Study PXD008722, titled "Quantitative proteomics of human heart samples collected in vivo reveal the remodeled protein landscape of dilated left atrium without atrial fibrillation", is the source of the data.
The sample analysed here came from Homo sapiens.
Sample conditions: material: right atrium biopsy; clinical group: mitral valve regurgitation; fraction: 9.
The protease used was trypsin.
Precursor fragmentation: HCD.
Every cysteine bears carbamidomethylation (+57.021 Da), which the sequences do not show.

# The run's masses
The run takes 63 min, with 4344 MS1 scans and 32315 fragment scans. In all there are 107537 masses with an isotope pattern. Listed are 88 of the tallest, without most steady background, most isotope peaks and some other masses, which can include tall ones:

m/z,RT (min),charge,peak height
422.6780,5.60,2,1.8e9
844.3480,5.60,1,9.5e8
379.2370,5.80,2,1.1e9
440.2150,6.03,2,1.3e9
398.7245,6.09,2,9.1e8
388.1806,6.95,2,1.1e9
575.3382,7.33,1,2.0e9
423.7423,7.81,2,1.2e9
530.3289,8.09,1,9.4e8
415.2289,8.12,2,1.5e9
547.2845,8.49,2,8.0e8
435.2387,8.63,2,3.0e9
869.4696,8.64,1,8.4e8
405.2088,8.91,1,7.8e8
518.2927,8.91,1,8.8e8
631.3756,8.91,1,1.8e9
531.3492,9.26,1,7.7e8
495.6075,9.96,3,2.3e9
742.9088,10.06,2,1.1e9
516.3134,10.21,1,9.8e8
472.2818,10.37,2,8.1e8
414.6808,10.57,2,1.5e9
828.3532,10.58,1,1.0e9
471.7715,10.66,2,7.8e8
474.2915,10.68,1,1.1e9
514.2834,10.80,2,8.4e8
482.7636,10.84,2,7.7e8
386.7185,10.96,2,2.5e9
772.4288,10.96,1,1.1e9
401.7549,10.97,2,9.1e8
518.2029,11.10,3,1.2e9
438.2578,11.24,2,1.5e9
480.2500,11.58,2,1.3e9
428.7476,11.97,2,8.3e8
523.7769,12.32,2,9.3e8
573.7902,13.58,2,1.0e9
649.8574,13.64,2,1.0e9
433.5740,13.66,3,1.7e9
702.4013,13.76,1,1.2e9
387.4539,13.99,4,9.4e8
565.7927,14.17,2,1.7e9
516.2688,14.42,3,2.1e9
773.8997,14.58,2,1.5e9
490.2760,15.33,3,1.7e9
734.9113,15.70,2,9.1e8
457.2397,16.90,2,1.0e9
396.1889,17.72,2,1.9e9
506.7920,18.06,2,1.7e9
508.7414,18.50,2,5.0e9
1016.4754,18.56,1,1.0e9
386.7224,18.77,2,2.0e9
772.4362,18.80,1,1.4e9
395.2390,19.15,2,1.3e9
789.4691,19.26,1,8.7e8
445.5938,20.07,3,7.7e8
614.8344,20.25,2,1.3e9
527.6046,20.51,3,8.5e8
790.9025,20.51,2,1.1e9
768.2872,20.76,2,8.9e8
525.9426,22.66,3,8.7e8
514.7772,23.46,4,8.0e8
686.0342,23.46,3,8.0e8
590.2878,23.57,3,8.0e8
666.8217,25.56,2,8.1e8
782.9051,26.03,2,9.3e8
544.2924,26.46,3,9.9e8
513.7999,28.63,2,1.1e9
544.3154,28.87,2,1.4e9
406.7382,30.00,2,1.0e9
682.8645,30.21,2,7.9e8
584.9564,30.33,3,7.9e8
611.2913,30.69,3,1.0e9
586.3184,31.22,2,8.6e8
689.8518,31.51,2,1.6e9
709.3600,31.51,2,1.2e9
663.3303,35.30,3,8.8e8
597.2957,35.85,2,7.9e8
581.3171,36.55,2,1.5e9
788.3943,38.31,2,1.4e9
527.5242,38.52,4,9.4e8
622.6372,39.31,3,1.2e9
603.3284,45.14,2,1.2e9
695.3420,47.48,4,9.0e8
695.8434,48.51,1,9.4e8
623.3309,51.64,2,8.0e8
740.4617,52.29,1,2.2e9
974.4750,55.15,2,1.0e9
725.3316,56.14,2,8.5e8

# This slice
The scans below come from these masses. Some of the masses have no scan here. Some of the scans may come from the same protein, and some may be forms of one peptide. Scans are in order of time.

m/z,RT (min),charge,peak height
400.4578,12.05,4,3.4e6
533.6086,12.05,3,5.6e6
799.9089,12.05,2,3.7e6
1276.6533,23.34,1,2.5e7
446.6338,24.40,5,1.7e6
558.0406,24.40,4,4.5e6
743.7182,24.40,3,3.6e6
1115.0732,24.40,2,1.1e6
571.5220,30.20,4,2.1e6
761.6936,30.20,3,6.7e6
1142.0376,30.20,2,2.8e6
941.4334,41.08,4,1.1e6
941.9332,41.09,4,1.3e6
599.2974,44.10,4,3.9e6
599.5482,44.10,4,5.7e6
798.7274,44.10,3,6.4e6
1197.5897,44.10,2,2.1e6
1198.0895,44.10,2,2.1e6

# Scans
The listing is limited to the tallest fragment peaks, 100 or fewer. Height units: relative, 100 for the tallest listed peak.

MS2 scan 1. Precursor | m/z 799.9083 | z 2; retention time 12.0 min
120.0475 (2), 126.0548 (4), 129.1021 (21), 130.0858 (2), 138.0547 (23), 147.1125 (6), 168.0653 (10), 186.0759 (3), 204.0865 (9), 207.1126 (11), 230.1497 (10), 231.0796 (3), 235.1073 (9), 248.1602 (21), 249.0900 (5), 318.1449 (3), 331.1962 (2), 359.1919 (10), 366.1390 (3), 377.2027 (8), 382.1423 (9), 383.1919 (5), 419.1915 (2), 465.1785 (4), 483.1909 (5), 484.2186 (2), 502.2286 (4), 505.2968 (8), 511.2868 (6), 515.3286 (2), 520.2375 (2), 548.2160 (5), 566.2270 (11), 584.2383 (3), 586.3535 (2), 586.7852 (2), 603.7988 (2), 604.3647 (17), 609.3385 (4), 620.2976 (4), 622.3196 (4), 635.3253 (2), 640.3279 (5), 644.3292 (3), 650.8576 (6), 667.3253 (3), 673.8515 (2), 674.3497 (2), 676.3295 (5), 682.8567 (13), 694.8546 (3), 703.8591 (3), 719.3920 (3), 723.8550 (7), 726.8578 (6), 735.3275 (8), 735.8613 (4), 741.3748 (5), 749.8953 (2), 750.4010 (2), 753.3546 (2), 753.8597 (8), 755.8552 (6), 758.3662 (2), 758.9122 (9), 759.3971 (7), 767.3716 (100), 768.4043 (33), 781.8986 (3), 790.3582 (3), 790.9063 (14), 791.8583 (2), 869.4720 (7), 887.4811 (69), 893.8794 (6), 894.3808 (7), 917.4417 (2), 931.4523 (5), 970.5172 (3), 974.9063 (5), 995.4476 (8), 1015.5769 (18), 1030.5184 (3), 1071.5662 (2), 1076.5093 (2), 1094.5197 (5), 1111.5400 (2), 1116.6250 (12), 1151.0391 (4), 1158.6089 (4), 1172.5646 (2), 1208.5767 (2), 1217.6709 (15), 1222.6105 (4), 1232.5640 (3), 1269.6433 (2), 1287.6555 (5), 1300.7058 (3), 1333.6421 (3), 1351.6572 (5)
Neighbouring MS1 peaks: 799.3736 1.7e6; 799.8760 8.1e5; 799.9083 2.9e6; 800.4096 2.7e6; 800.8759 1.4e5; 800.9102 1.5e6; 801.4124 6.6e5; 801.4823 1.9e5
Peptide: SFM(ox)TTKPADVKETK 99%
Fragment annotation: y1-H2O 129.1021, y1-NH3 130.0858, y1 147.1125, a2 207.1126, y2-H2O 230.1497, int. M(ox)T-H2O 231.0796, b2 235.1073, y2 248.1602, int. M(ox)T 249.0900, b3-CH4SO 318.1449, int. TTK 331.1962, y3-H2O 359.1919, y3 377.2027, b3 382.1423, int. PADV 383.1919, b4-CH4SO 419.1915, b4-H2O 465.1785, b4 483.1909, y4 505.2968, int. PADVK 511.2868, b5-CH4SO 520.2375, b5-H2O 566.2270, b5 584.2383, y5-H2O 586.3535, y5 604.3647, y11(2+) 609.3385, int. PADVKE 640.3279, y12-CH4SO(2+) 650.8576, b12-H2O(2+) 667.3253, y12-H2O(2+) 673.8515, y12-NH3(2+) 674.3497, b12(2+) 676.3295, y12(2+) 682.8567, y6 719.3920, b13(2+) 726.8578, prec-H2O(2+) 790.9063, y8-H2O 869.4720, y8 887.4811, b9-CH4SO 931.4523, b9 995.4476, y9 1015.5769, b10-CH4SO 1030.5184, b10-H2O 1076.5093, b10 1094.5197, y10 1116.6250, b11-CH4SO 1158.6089, y11 1217.6709, b11 1222.6105, b12-CH4SO 1287.6555, y12-CH4SO 1300.7058, b12-H2O 1333.6421, b12 1351.6572

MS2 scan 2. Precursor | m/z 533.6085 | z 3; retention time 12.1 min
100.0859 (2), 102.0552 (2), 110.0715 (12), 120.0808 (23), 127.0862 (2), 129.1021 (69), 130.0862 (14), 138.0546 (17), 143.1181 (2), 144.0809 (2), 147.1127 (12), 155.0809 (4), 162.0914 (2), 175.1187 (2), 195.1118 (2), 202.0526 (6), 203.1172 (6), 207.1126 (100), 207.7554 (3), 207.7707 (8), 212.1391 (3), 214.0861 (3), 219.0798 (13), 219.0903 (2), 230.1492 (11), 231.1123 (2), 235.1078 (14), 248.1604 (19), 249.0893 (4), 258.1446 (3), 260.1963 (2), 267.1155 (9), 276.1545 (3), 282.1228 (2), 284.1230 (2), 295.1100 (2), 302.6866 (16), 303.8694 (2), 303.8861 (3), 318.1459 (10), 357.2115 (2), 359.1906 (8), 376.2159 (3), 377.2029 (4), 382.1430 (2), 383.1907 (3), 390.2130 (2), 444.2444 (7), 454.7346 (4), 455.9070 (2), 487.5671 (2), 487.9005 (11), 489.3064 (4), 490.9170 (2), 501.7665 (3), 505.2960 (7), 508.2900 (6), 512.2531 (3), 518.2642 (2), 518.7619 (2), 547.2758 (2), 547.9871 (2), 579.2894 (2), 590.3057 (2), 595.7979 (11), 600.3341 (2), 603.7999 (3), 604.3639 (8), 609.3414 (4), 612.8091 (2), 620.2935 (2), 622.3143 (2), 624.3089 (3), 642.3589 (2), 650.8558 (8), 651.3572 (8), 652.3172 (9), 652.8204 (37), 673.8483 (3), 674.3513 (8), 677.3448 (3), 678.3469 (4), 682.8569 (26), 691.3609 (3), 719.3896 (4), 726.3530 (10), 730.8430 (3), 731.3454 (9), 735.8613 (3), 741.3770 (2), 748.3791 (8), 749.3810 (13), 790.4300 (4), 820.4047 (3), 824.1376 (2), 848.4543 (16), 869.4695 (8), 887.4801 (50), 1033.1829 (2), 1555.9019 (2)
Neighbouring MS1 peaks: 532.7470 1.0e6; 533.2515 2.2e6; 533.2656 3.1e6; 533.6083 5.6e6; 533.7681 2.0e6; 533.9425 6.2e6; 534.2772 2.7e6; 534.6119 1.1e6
Same neutral mass as scan 1, in a different charge state and at about the same time. Recurring here: scan 1's y2, y3, y4, y5, y6, y8, y11(2+) and y12(2+).
Peptide: SFM(ox)TTKPADVKETK 99%
Fragment annotation: imm(E) 102.0552, imm(F) 120.0808, y1-H2O 129.1021, y1-NH3 130.0862, y1 147.1127, a2 207.1126, y2-H2O 230.1492, b2 235.1078, y2 248.1604, int. M(ox)T 249.0893, int. KE 258.1446, int. FM(ox)-CO 267.1155, int. PAD 284.1230, int. FM(ox) 295.1100, y5(2+) 302.6866, b3-CH4SO 318.1459, int. VKE 357.2115, y3-H2O 359.1906, y3 377.2029, b3 382.1430, int. PADV 383.1907, y8(2+) 444.2444, y4 505.2960, y9(2+) 508.2900, y11-H2O(2+) 600.3341, y5 604.3639, y11(2+) 609.3414, y12-CH4SO(2+) 650.8558, y12-CH4SO(2+) 13C 651.3572, y12-H2O(2+) 673.8483, y12(2+) 682.8569, y6 719.3896, y7 790.4300, y8-H2O 869.4695, y8 887.4801

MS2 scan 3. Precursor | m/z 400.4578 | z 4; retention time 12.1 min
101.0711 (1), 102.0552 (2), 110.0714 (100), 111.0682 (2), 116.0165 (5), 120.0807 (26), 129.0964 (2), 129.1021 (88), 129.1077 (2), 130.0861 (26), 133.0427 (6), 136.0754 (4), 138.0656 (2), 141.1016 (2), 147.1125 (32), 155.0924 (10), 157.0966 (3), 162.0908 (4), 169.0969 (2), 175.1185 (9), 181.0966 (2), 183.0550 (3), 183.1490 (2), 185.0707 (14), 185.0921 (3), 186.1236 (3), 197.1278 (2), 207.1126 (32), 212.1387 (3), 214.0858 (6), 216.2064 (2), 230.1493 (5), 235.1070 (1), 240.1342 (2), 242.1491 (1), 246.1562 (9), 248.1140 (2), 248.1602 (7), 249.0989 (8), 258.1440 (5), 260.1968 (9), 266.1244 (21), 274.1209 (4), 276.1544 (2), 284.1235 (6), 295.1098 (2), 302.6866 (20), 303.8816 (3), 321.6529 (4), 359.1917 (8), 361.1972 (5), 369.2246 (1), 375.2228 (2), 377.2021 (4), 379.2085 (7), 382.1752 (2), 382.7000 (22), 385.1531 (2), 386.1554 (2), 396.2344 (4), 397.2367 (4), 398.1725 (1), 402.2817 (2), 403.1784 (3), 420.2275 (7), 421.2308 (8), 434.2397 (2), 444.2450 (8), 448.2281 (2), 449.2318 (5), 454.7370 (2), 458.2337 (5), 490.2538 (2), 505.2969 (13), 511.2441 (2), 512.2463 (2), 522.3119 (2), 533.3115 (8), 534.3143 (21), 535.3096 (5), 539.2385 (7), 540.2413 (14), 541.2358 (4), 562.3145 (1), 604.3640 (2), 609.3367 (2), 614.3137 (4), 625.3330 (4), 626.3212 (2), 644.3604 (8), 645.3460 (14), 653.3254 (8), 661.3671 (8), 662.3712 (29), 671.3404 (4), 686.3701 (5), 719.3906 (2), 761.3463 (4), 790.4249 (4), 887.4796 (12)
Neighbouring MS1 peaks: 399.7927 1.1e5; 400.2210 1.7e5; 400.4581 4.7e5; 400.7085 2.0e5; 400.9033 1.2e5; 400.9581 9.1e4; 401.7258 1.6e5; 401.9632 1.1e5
The same neutral mass as scan 1, at another charge and at about the same time. Recurring here: scan 1's y1, y2, y3, y4, y5, y6, y8 and y11(2+).
Peptide: SFM(ox)TTKPADVKETK 99%
Fragment annotation: imm(E) 102.0552, imm(F) 120.0807, y1-H2O 129.1021, y1-NH3 130.0861, y1 147.1125, a2 207.1126, y2-H2O 230.1493, b2 235.1070, y2 248.1602, int. PAD 284.1235, y5(2+) 302.6866, y3-H2O 359.1917, y3 377.2021, y8(2+) 444.2450, y4 505.2969, y5 604.3640, y11(2+) 609.3367, y6 719.3906, y7 790.4249, y8 887.4796

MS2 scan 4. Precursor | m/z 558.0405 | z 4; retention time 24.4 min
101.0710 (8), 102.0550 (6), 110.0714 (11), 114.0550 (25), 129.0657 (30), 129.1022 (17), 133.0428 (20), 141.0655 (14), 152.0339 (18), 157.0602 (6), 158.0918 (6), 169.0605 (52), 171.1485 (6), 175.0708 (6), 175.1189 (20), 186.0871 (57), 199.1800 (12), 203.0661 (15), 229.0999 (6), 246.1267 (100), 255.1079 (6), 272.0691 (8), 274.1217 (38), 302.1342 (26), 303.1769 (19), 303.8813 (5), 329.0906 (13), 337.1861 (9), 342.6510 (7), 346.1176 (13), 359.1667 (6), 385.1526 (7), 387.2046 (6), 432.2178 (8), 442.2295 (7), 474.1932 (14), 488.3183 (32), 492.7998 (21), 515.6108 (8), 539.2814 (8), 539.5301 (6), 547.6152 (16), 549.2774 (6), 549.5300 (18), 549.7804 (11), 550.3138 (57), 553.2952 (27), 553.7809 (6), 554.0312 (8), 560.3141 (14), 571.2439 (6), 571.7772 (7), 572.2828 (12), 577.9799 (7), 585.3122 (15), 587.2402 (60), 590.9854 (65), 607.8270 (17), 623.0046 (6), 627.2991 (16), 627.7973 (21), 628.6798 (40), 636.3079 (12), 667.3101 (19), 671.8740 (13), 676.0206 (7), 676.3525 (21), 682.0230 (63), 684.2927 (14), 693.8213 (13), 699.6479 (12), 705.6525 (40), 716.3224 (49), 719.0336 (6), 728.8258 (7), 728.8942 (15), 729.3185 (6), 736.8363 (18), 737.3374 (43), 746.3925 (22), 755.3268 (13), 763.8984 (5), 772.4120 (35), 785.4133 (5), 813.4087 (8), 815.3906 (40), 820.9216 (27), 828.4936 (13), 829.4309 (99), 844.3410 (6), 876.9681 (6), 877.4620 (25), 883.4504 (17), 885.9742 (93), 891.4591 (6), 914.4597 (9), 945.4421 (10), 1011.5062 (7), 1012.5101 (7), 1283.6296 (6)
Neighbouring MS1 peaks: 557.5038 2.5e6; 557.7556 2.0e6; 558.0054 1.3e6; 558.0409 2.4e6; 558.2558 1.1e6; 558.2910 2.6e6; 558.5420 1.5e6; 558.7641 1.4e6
Peptide: GQCIINSNKDDRPKDLSLR 99%
Fragment annotation: imm(Q) 101.0710, imm(C(cam)) 133.0428, a2 158.0918, b2-NH3 169.0605, y1 175.1189, b2 186.0871, int. CI-CO 246.1267, int. CI 274.1217, b3-NH3 329.0906, b3 346.1176, int. CII 387.2046, y4 488.3183, y8(2+) 492.7998, y9(2+) 550.3138, y14(3+) 553.2952, prec-NH3(4+) 553.7809, prec-NH3(4+) 13C 554.0312, b5 572.2828, y15(3+) 590.9854, y10(2+) 607.8270, y16(3+) 628.6798, y11(2+) 671.8740, y17(3+) 682.0230, y12(2+) 728.8942, y13-NH3(2+) 763.8984, y13(2+) 772.4120, y14-NH3(2+) 820.9216, y7 828.4936, y14(2+) 829.4309, y15-H2O(2+) 876.9681, y15-NH3(2+) 877.4620, y15(2+) 885.9742

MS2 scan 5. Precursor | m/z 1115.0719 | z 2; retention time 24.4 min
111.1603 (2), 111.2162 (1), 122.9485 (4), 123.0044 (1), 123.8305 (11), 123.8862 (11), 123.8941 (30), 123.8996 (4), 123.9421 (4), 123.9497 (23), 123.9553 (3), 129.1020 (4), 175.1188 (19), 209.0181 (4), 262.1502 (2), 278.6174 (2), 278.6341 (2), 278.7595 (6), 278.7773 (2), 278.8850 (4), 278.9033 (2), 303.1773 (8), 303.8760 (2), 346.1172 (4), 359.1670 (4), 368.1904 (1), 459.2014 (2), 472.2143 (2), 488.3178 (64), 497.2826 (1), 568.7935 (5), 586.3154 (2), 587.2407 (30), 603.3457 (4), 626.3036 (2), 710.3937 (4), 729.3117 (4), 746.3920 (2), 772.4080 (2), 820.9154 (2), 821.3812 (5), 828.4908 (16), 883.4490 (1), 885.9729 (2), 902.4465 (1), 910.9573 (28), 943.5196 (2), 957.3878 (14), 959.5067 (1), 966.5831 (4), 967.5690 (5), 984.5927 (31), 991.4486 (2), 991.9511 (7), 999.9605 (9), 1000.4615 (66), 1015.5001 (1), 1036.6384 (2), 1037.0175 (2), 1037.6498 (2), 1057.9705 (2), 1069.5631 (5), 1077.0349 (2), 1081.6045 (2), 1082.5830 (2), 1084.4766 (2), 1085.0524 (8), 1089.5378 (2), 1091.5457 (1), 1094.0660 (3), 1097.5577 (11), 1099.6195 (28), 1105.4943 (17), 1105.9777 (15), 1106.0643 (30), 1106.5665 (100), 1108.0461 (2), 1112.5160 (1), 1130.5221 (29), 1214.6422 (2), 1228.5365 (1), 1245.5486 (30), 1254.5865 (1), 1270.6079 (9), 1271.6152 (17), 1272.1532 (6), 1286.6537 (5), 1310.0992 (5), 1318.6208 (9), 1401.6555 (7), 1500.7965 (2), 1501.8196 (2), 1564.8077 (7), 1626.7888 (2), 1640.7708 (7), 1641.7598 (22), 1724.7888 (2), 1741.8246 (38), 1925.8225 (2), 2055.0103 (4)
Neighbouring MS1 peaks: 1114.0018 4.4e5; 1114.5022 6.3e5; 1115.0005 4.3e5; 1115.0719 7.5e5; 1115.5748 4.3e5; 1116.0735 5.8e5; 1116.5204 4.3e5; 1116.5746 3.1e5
Same neutral mass as scan 4, in a different charge state and at about the same time. The peaks in common include that scan's b3, y1, y4, y7, y13(2+) and y15(2+).
Peptide: GQCIINSNKDDRPKDLSLR 99%
Fragment annotation: y1 175.1188, b3 346.1172, b4 459.2014, y4 488.3178, int. DRPK 497.2826, y5-NH3 586.3154, y5 603.3457, y13(2+) 772.4080, y14-NH3(2+) 820.9154, y7 828.4908, y15(2+) 885.9729, y8-H2O 966.5831, y8-NH3 967.5690, y8 984.5927, b9 1015.5001, y9-H2O 1081.6045, y9-NH3 1082.5830, y9 1099.6195, prec-H2O(2+) 1106.0643, prec-NH3(2+) 1106.5665, b10-H2O 1112.5160, b10 1130.5221, y10 1214.6422, b11 1245.5486, b12 1401.6555, b14 1626.7888, b15-NH3 1724.7888, b15 1741.8246, b18 2055.0103

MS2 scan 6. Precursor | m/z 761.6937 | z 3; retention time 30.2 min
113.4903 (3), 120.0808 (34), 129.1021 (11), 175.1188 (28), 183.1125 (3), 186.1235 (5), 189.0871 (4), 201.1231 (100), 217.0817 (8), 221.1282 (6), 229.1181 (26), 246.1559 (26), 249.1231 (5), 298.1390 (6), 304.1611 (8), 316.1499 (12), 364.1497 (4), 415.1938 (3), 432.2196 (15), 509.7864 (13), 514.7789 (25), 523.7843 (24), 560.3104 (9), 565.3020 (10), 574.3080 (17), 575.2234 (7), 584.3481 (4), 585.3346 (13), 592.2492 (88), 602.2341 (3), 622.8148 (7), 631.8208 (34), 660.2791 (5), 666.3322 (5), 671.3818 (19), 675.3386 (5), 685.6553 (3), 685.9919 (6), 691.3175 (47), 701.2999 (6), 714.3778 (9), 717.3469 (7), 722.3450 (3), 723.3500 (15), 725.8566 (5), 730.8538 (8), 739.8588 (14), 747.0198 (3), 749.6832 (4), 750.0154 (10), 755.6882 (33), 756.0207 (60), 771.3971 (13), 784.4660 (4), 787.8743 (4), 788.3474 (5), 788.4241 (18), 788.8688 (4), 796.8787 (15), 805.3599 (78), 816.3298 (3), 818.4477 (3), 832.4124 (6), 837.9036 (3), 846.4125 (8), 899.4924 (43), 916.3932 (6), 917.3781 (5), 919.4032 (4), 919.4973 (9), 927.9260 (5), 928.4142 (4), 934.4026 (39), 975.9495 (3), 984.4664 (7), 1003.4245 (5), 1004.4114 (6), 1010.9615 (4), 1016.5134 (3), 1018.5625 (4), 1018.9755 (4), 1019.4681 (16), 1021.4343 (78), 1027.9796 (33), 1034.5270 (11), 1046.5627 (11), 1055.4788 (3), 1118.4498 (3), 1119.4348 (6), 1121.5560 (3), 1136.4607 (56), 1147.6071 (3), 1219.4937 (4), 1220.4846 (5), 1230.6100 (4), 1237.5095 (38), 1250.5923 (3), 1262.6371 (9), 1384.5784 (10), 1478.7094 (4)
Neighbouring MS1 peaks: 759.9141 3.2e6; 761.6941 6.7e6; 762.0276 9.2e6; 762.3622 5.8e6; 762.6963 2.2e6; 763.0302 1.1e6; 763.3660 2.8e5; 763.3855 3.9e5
Peptide: DLSLREGKFTDSENVCQER 99%
Fragment annotation: imm(F) 120.0808, y1 175.1188, int. GK 186.1235, int. TD-CO 189.0871, a2 201.1231, int. TD 217.0817, int. FT-CO 221.1282, b2 229.1181, int. FT 249.1231, b3-H2O 298.1390, y2 304.1611, b3 316.1499, int. FTD 364.1497, y3-NH3 415.1938, y3 432.2196, b9-H2O(2+) 514.7789, b9(2+) 523.7843, b10-H2O(2+) 565.3020, b10(2+) 574.3080, y4-NH3 575.2234, b5 585.3346, y4 592.2492, b11-H2O(2+) 622.8148, b11(2+) 631.8208, b12-H2O(2+) 666.3322, b12(2+) 675.3386, y17(3+) 685.6553, y17(3+) 13C 685.9919, y5 691.3175, b6 714.3778, y18(3+) 723.3500, b13-H2O(2+) 730.8538, b13(2+) 739.8588, prec-H2O(3+) 755.6882, prec-NH3(3+) 756.0207, b7 771.3971, b14-H2O(2+) 787.8743, b14(2+) 796.8787, y6 805.3599, b15-NH3(2+) 837.9036, b15(2+) 846.4125, b8 899.4924, y7-H2O 916.3932, y7-NH3 917.3781, y15-NH3(2+) 919.4032, y15(2+) 927.9260, y7 934.4026, y16-NH3(2+) 975.9495, y16(2+) 984.4664, y8-H2O 1003.4245, y8-NH3 1004.4114, a9 1018.5625, y17-H2O(2+) 1018.9755, y17-NH3(2+) 1019.4681, y8 1021.4343, y17(2+) 1027.9796, b9 1046.5627, y9-H2O 1118.4498, y9-NH3 1119.4348, y9 1136.4607, b10 1147.6071, y10-H2O 1219.4937, y10-NH3 1220.4846, y10 1237.5095, b11 1262.6371, y11 1384.5784, b13 1478.7094

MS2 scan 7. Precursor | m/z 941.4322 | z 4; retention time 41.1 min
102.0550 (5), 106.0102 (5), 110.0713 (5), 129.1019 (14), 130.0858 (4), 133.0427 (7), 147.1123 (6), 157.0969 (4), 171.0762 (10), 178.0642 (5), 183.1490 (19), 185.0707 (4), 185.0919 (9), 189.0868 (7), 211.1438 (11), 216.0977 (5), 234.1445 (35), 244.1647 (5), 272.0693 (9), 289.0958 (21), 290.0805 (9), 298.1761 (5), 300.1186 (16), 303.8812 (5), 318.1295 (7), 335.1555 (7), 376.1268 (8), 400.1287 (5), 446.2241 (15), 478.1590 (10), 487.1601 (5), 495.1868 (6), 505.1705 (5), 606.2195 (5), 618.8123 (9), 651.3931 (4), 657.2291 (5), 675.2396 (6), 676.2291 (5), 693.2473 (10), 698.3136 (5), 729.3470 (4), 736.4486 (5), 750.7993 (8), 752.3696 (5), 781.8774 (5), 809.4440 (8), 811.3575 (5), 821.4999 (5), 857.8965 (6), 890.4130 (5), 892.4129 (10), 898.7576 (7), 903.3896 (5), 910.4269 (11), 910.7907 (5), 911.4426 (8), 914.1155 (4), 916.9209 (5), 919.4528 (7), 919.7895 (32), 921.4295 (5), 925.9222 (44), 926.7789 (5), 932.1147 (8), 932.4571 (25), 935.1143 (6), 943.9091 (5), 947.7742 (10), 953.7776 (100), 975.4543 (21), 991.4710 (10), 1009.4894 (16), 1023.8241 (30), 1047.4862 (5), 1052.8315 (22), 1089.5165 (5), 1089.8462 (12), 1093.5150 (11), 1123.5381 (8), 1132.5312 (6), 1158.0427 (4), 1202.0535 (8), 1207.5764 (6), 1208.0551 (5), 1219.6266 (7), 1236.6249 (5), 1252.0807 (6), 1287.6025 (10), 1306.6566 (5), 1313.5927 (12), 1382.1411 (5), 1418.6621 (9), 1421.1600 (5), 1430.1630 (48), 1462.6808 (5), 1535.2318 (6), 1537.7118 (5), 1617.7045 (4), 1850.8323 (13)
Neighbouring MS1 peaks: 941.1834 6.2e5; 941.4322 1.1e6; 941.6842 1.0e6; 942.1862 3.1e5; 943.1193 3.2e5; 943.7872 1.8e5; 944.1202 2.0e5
Peptide: TSECQSPLPSTATSEHVVPSEGEDLGSERFTPDSK via the M+1 peak 99%
Fragment annotation: imm(E) 102.0550, imm(H) 110.0713, y1-H2O 129.1019, y1-NH3 130.0858, imm(C(cam)) 133.0427, y1 147.1123, int. SP-CO 157.0969, b2-H2O 171.0762, int. PL-CO 183.1490, int. SP 185.0919, b2 189.0868, int. PL 211.1438, int. QS 216.0977, y2 234.1445, int. EC-H2O 272.0693, int. CQ 289.0958, int. EC 290.0805, int. SPL 298.1761, b3-H2O 300.1186, b3 318.1295, int. CQS 376.1268, y4 446.2241, b4 478.1590, int. SECQ 505.1705, b5 606.2195, y11(2+) 618.8123, b6-H2O 675.2396, b6-NH3 676.2291, b6 693.2473, y20(3+) 729.3470, y25(3+) 892.4129, b8 903.3896, y17-H2O(2+) 916.9209, y26(3+) 921.4295, y17(2+) 925.9222, y27(3+) 953.7776, y18(2+) 975.4543, y28(3+) 991.4710, y29(3+) 1023.8241, y30(3+) 1052.8315, y20(2+) 1093.5150, y10 1123.5381, y21(2+) 1158.0427, y11 1236.6249, y23(2+) 1252.0807, y24(2+) 1287.6025, y27-H2O(2+) 1421.1600, y27(2+) 1430.1630, y13-H2O 1462.6808, y29(2+) 1535.2318, y14 1537.7118, y17 1850.8323

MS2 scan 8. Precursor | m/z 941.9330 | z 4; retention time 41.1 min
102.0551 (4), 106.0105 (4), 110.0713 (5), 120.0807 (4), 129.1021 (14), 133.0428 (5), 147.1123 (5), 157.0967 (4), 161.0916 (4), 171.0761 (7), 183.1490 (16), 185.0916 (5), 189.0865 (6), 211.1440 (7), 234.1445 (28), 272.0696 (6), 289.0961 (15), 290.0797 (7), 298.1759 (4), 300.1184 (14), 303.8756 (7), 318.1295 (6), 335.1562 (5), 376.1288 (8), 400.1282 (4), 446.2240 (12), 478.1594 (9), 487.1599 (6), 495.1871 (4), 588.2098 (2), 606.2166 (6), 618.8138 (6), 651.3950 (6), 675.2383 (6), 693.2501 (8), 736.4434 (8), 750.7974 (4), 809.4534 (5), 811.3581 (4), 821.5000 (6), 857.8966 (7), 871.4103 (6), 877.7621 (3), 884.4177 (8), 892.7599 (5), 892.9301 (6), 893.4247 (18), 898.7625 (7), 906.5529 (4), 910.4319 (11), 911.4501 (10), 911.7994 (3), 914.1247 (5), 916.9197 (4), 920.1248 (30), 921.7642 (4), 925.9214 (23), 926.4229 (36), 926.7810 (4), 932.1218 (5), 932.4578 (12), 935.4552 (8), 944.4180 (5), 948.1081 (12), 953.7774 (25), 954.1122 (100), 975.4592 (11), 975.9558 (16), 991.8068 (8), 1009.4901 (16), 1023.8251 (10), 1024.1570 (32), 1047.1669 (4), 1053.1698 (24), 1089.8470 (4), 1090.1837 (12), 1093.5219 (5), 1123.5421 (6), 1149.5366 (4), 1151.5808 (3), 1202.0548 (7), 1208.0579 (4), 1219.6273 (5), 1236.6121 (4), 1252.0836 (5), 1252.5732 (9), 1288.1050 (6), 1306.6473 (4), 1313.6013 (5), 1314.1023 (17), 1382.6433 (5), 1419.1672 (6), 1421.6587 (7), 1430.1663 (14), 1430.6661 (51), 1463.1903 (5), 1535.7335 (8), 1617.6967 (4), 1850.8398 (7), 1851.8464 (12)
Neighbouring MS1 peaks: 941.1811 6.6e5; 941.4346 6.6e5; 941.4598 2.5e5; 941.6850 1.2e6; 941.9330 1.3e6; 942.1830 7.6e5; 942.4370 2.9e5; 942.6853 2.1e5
Peptide: TSECQSPLPSTATSEHVVPSEGEDLGSERFTPDSK via the M+3 peak 90%
Fragment annotation: imm(E) 102.0551, imm(H) 110.0713, imm(F) 120.0807, y1-H2O 129.1021, imm(C(cam)) 133.0428, y1 147.1123, a2 161.0916, b2-H2O 171.0761, b2 189.0865, y2 234.1445, int. SPL 298.1759, b3-H2O 300.1184, b3 318.1295, int. CQS 376.1288, y4 446.2240, b4 478.1594, b5-H2O 588.2098, b5 606.2166, y11(2+) 618.8138, b6-H2O 675.2383, b6 693.2501, y17-H2O(2+) 916.9197, y17(2+) 925.9214, y17(2+) 13C 926.4229, y27(3+) 953.7774, y27(3+) 13C 954.1122, y18(2+) 975.4592, y18(2+) 13C 975.9558, y29(3+) 1023.8251, y29(3+) 13C 1024.1570, y20(2+) 1093.5219, y10 1123.5421, y21-NH3(2+) 1149.5366, y11 1236.6121, y23(2+) 1252.0836, y27-NH3(2+) 1421.6587, y27(2+) 1430.1663, y27(2+) 13C 1430.6661, y17 1850.8398, y17 13C 1851.8464

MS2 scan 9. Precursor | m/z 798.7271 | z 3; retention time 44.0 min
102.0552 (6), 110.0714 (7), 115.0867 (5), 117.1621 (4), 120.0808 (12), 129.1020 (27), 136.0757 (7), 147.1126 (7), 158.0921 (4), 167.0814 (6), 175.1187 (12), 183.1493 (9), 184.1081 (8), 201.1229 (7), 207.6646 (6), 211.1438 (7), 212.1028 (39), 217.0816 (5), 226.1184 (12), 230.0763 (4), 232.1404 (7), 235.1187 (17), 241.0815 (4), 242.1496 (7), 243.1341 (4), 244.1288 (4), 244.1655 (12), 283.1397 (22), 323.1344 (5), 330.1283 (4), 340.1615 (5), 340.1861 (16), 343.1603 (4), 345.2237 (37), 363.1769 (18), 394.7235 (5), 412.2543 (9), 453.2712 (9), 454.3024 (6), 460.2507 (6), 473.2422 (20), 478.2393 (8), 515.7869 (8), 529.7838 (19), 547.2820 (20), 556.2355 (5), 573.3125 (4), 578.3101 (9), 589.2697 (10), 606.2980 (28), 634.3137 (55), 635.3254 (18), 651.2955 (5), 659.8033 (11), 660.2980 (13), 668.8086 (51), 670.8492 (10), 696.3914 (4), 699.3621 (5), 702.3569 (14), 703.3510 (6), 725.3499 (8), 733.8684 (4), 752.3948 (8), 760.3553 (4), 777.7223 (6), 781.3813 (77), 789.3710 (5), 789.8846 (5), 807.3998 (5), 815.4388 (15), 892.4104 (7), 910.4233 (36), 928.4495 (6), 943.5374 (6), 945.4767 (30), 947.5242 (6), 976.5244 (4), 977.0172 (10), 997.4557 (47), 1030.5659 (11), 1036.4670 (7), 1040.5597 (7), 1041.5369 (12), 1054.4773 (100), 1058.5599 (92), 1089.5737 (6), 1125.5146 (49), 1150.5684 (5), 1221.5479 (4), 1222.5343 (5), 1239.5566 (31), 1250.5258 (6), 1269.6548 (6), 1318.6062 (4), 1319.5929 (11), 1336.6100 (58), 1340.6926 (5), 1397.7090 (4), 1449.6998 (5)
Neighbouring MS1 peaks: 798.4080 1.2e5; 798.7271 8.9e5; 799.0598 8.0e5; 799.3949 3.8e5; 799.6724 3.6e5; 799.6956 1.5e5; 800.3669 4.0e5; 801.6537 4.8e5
Peptide: DKPHQPLELPNAGSEFSSDLGR 90%; alternatively KDPHQPLELPNAGSEFSSDLGR 5%
Fragment annotation, assuming the first: imm(E) 102.0552, imm(H) 110.0714, imm(F) 120.0808, y1-NH3 158.0921, y1 175.1187, int. PL-CO 183.1493, int. PN-CO 184.1081, int. PL 211.1438, int. PN 212.1028, int. SE 217.0816, b2-H2O 226.1184, y2 232.1404, int. PH 235.1187, int. LE 243.1341, b2 244.1288, int. PNA 283.1397, int. PNAG 340.1615, int. PLE 340.1861, y3 345.2237, int. PHQ 363.1769, int. PLEL 453.2712, y4 460.2507, b8(2+) 473.2422, b4 478.2393, b9(2+) 529.7838, y5 547.2820, int. PNAGSE 556.2355, int. PHQPL 573.3125, b10(2+) 578.3101, b5-NH3 589.2697, b5 606.2980, y6 634.3137, b11(2+) 635.3254, y13-H2O(2+) 659.8033, y13-NH3(2+) 660.2980, y13(2+) 668.8086, b12(2+) 670.8492, b13(2+) 699.3621, int. PHQPLE 702.3569, b6 703.3510, y14(2+) 725.3499, b14-H2O(2+) 733.8684, y7 781.3813, b15(2+) 807.3998, y8-H2O 892.4104, y8 910.4233, b8-NH3 928.4495, b8 945.4767, y9 997.4557, a9 1030.5659, y10-H2O 1036.4670, b9-H2O 1040.5597, b9-NH3 1041.5369, y10 1054.4773, b9 1058.5599, y11 1125.5146, y12-H2O 1221.5479, y12-NH3 1222.5343, y12 1239.5566, b11 1269.6548, y13-H2O 1318.6062, y13-NH3 1319.5929, y13 1336.6100, b12 1340.6926, b13 1397.7090, y14 1449.6998

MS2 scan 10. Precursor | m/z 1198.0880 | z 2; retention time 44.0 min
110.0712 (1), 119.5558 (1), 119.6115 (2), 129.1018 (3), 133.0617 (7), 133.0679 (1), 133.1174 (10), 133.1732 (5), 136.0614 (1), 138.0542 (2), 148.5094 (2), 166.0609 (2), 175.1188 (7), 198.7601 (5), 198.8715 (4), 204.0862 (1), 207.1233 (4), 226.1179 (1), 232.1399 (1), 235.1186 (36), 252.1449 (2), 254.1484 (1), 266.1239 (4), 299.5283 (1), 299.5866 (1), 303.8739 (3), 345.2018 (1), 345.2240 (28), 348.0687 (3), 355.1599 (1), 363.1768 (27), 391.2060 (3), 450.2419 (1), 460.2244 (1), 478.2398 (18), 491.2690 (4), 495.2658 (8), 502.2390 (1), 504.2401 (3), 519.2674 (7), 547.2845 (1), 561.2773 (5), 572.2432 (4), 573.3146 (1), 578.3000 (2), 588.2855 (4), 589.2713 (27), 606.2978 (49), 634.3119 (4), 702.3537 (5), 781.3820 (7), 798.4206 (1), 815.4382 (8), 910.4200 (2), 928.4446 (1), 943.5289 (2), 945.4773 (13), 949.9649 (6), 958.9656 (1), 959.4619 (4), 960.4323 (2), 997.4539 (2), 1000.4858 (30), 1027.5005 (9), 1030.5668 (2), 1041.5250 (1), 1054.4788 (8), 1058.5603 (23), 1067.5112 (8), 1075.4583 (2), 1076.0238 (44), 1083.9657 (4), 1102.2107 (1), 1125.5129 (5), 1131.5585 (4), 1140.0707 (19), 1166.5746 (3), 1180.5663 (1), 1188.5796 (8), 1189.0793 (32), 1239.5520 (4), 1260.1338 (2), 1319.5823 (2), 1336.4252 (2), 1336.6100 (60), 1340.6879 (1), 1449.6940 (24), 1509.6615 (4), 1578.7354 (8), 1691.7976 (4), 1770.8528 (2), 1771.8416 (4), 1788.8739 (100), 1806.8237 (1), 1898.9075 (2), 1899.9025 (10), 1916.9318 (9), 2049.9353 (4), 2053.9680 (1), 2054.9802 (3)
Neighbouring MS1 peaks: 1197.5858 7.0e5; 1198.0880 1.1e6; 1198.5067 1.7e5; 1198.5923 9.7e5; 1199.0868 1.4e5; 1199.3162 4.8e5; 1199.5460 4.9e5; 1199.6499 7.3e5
Peptide: DKPHQPLELPNAGSEFSSDLGR via the M+1 peak 99%
Fragment annotation: imm(H) 110.0712, y1 175.1188, int. PH-CO 207.1233, b2-H2O 226.1179, y2 232.1399, int. PH 235.1186, int. HQ 266.1239, y3 345.2240, int. PHQ 363.1768, a4 450.2419, b4-H2O 460.2244, b4 478.2398, int. KPHQ 491.2690, y5 547.2845, int. PHQPL 573.3146, a5 578.3000, b5-H2O 588.2855, b5-NH3 589.2713, b5 606.2978, y6 634.3119, int. PHQPLE 702.3537, y7 781.3820, b7-H2O 798.4206, y8 910.4200, b8-NH3 928.4446, b8 945.4773, y18-H2O(2+) 949.9649, y18(2+) 958.9656, y18(2+) 13C 959.4619, y9 997.4539, y19(2+) 1027.5005, a9 1030.5668, b9-NH3 1041.5250, y10 1054.4788, b9 1058.5603, y20-NH3(2+) 1067.5112, y20(2+) 1076.0238, y11 1125.5129, y21-NH3(2+) 1131.5585, y21(2+) 1140.0707, prec-H2O(2+) 1188.5796, prec-NH3(2+) 1189.0793, y12 1239.5520, y13-NH3 1319.5823, y13 1336.6100, b12 1340.6879, y14 1449.6940, y15 1578.7354, y17-H2O 1770.8528, y17-NH3 1771.8416, y17 1788.8739, y18-H2O 1898.9075, y18-NH3 1899.9025, y18 1916.9318, b19 2049.9353

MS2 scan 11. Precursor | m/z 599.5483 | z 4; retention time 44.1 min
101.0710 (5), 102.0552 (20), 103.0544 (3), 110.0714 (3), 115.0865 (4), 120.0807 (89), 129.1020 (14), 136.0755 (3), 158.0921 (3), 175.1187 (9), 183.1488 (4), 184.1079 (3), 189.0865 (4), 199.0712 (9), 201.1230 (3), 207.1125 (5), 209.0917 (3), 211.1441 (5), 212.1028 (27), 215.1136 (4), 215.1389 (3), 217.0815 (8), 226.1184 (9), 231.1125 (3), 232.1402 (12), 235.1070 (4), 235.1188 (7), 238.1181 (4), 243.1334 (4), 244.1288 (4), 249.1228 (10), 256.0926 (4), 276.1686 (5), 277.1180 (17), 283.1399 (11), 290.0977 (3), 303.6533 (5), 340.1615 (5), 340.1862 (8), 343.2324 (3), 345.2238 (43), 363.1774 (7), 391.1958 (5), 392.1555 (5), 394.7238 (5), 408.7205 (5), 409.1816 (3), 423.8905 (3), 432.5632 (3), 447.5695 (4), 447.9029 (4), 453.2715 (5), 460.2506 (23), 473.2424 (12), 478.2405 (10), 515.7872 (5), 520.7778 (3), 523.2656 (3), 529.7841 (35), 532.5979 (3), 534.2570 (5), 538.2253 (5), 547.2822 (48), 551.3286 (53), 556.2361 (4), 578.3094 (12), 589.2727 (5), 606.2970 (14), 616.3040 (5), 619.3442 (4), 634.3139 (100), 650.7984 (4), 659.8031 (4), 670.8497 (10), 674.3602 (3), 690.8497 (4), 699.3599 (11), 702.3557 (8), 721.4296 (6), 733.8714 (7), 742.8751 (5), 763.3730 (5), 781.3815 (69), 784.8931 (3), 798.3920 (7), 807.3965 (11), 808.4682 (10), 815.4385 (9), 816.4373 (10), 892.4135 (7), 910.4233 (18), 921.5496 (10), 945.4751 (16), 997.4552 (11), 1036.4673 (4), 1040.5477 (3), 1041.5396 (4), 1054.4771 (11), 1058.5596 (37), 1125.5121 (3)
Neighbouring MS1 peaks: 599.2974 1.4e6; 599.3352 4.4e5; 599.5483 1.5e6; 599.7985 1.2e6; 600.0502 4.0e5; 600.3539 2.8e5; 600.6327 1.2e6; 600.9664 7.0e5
Peptide: DKPHQPLELPNAGSEFSSDLGR via the M+1 peak 95%
Fragment annotation: imm(Q) 101.0710, imm(E) 102.0552, imm(H) 110.0714, imm(F) 120.0807, y1-NH3 158.0921, y1 175.1187, int. PL-CO 183.1488, int. PN-CO 184.1079, int. SE-CO 189.0865, int. SE-H2O 199.0712, int. FS-CO 207.1125, int. PL 211.1441, int. PN 212.1028, y2-NH3 215.1136, int. LE-CO 215.1389, int. SE 217.0815, b2-H2O 226.1184, b4-NH3(2+) 231.1125, y2 232.1402, int. FS 235.1070, b6(3+) 235.1188, int. LE 243.1334, b2 244.1288, int. EF-CO 249.1228, int. EF 277.1180, int. PNA 283.1399, int. SSD 290.0977, b5(2+) 303.6533, int. PNAG 340.1615, int. PLE 340.1862, y3 345.2238, int. PHQ 363.1774, y7(2+) 391.1958, b7(2+) 408.7205, b11(3+) 423.8905, b12(3+) 447.5695, b12(3+) 13C 447.9029, int. PLEL 453.2715, y4 460.2506, b8(2+) 473.2424, b4 478.2405, b9-H2O(2+) 520.7778, b9(2+) 529.7841, y5 547.2822, int. PNAGSE 556.2361, b10(2+) 578.3094, b5-NH3 589.2727, b5 606.2970, y6-H2O 616.3040, y6 634.3139, y13-H2O(2+) 659.8031, b12(2+) 670.8497, b13-NH3(2+) 690.8497, b13(2+) 699.3599, int. PHQPLE 702.3557, b14-H2O(2+) 733.8714, b14(2+) 742.8751, y7-H2O 763.3730, y7 781.3815, b15-H2O(2+) 798.3920, b15(2+) 807.3965, b7 816.4373, y8-H2O 892.4135, y8 910.4233, b8 945.4751, y9 997.4552, y10-H2O 1036.4673, b9-H2O 1040.5477, b9-NH3 1041.5396, y10 1054.4771, b9 1058.5596, y11 1125.5121

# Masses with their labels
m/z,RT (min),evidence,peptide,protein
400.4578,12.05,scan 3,SFM(ox)TTKPADVKETK,CMYA5
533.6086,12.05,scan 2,SFM(ox)TTKPADVKETK,CMYA5
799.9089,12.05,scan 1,SFM(ox)TTKPADVKETK,CMYA5
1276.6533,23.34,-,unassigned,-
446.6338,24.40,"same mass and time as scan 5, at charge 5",GQCIINSNKDDRPKDLSLR,AFM
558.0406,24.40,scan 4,GQCIINSNKDDRPKDLSLR,AFM
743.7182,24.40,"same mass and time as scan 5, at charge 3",GQCIINSNKDDRPKDLSLR,AFM
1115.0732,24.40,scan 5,GQCIINSNKDDRPKDLSLR,AFM
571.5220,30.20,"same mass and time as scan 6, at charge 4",DLSLREGKFTDSENVCQER,AFM
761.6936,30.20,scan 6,DLSLREGKFTDSENVCQER,AFM
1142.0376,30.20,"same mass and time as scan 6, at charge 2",DLSLREGKFTDSENVCQER,AFM
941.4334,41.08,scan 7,TSECQSPLPSTATSEHVVPSEGEDLGSERFTPDSK via the M+1 peak,CMYA5
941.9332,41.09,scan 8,TSECQSPLPSTATSEHVVPSEGEDLGSERFTPDSK via the M+3 peak,CMYA5
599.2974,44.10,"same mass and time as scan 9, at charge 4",DKPHQPLELPNAGSEFSSDLGR,CMYA5
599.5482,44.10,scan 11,DKPHQPLELPNAGSEFSSDLGR via the M+1 peak,CMYA5
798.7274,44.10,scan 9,DKPHQPLELPNAGSEFSSDLGR,CMYA5
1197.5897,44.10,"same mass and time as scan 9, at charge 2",DKPHQPLELPNAGSEFSSDLGR,CMYA5
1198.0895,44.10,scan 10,DKPHQPLELPNAGSEFSSDLGR via the M+1 peak,CMYA5

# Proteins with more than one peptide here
- Scans 1, 2, 3, 7, 8, 9, 10 and 11: 3 peptides of Cardiomyopathy-associated protein 5 (CMYA5, Q8N3K9). These scans cover residues 762-796, 1626-1647 and 1868-1881 of its 4069 residues.
- Scans 4, 5 and 6: 2 peptides of Afamin (AFM, P43652). These scans cover residues 311-343 of its 599 residues.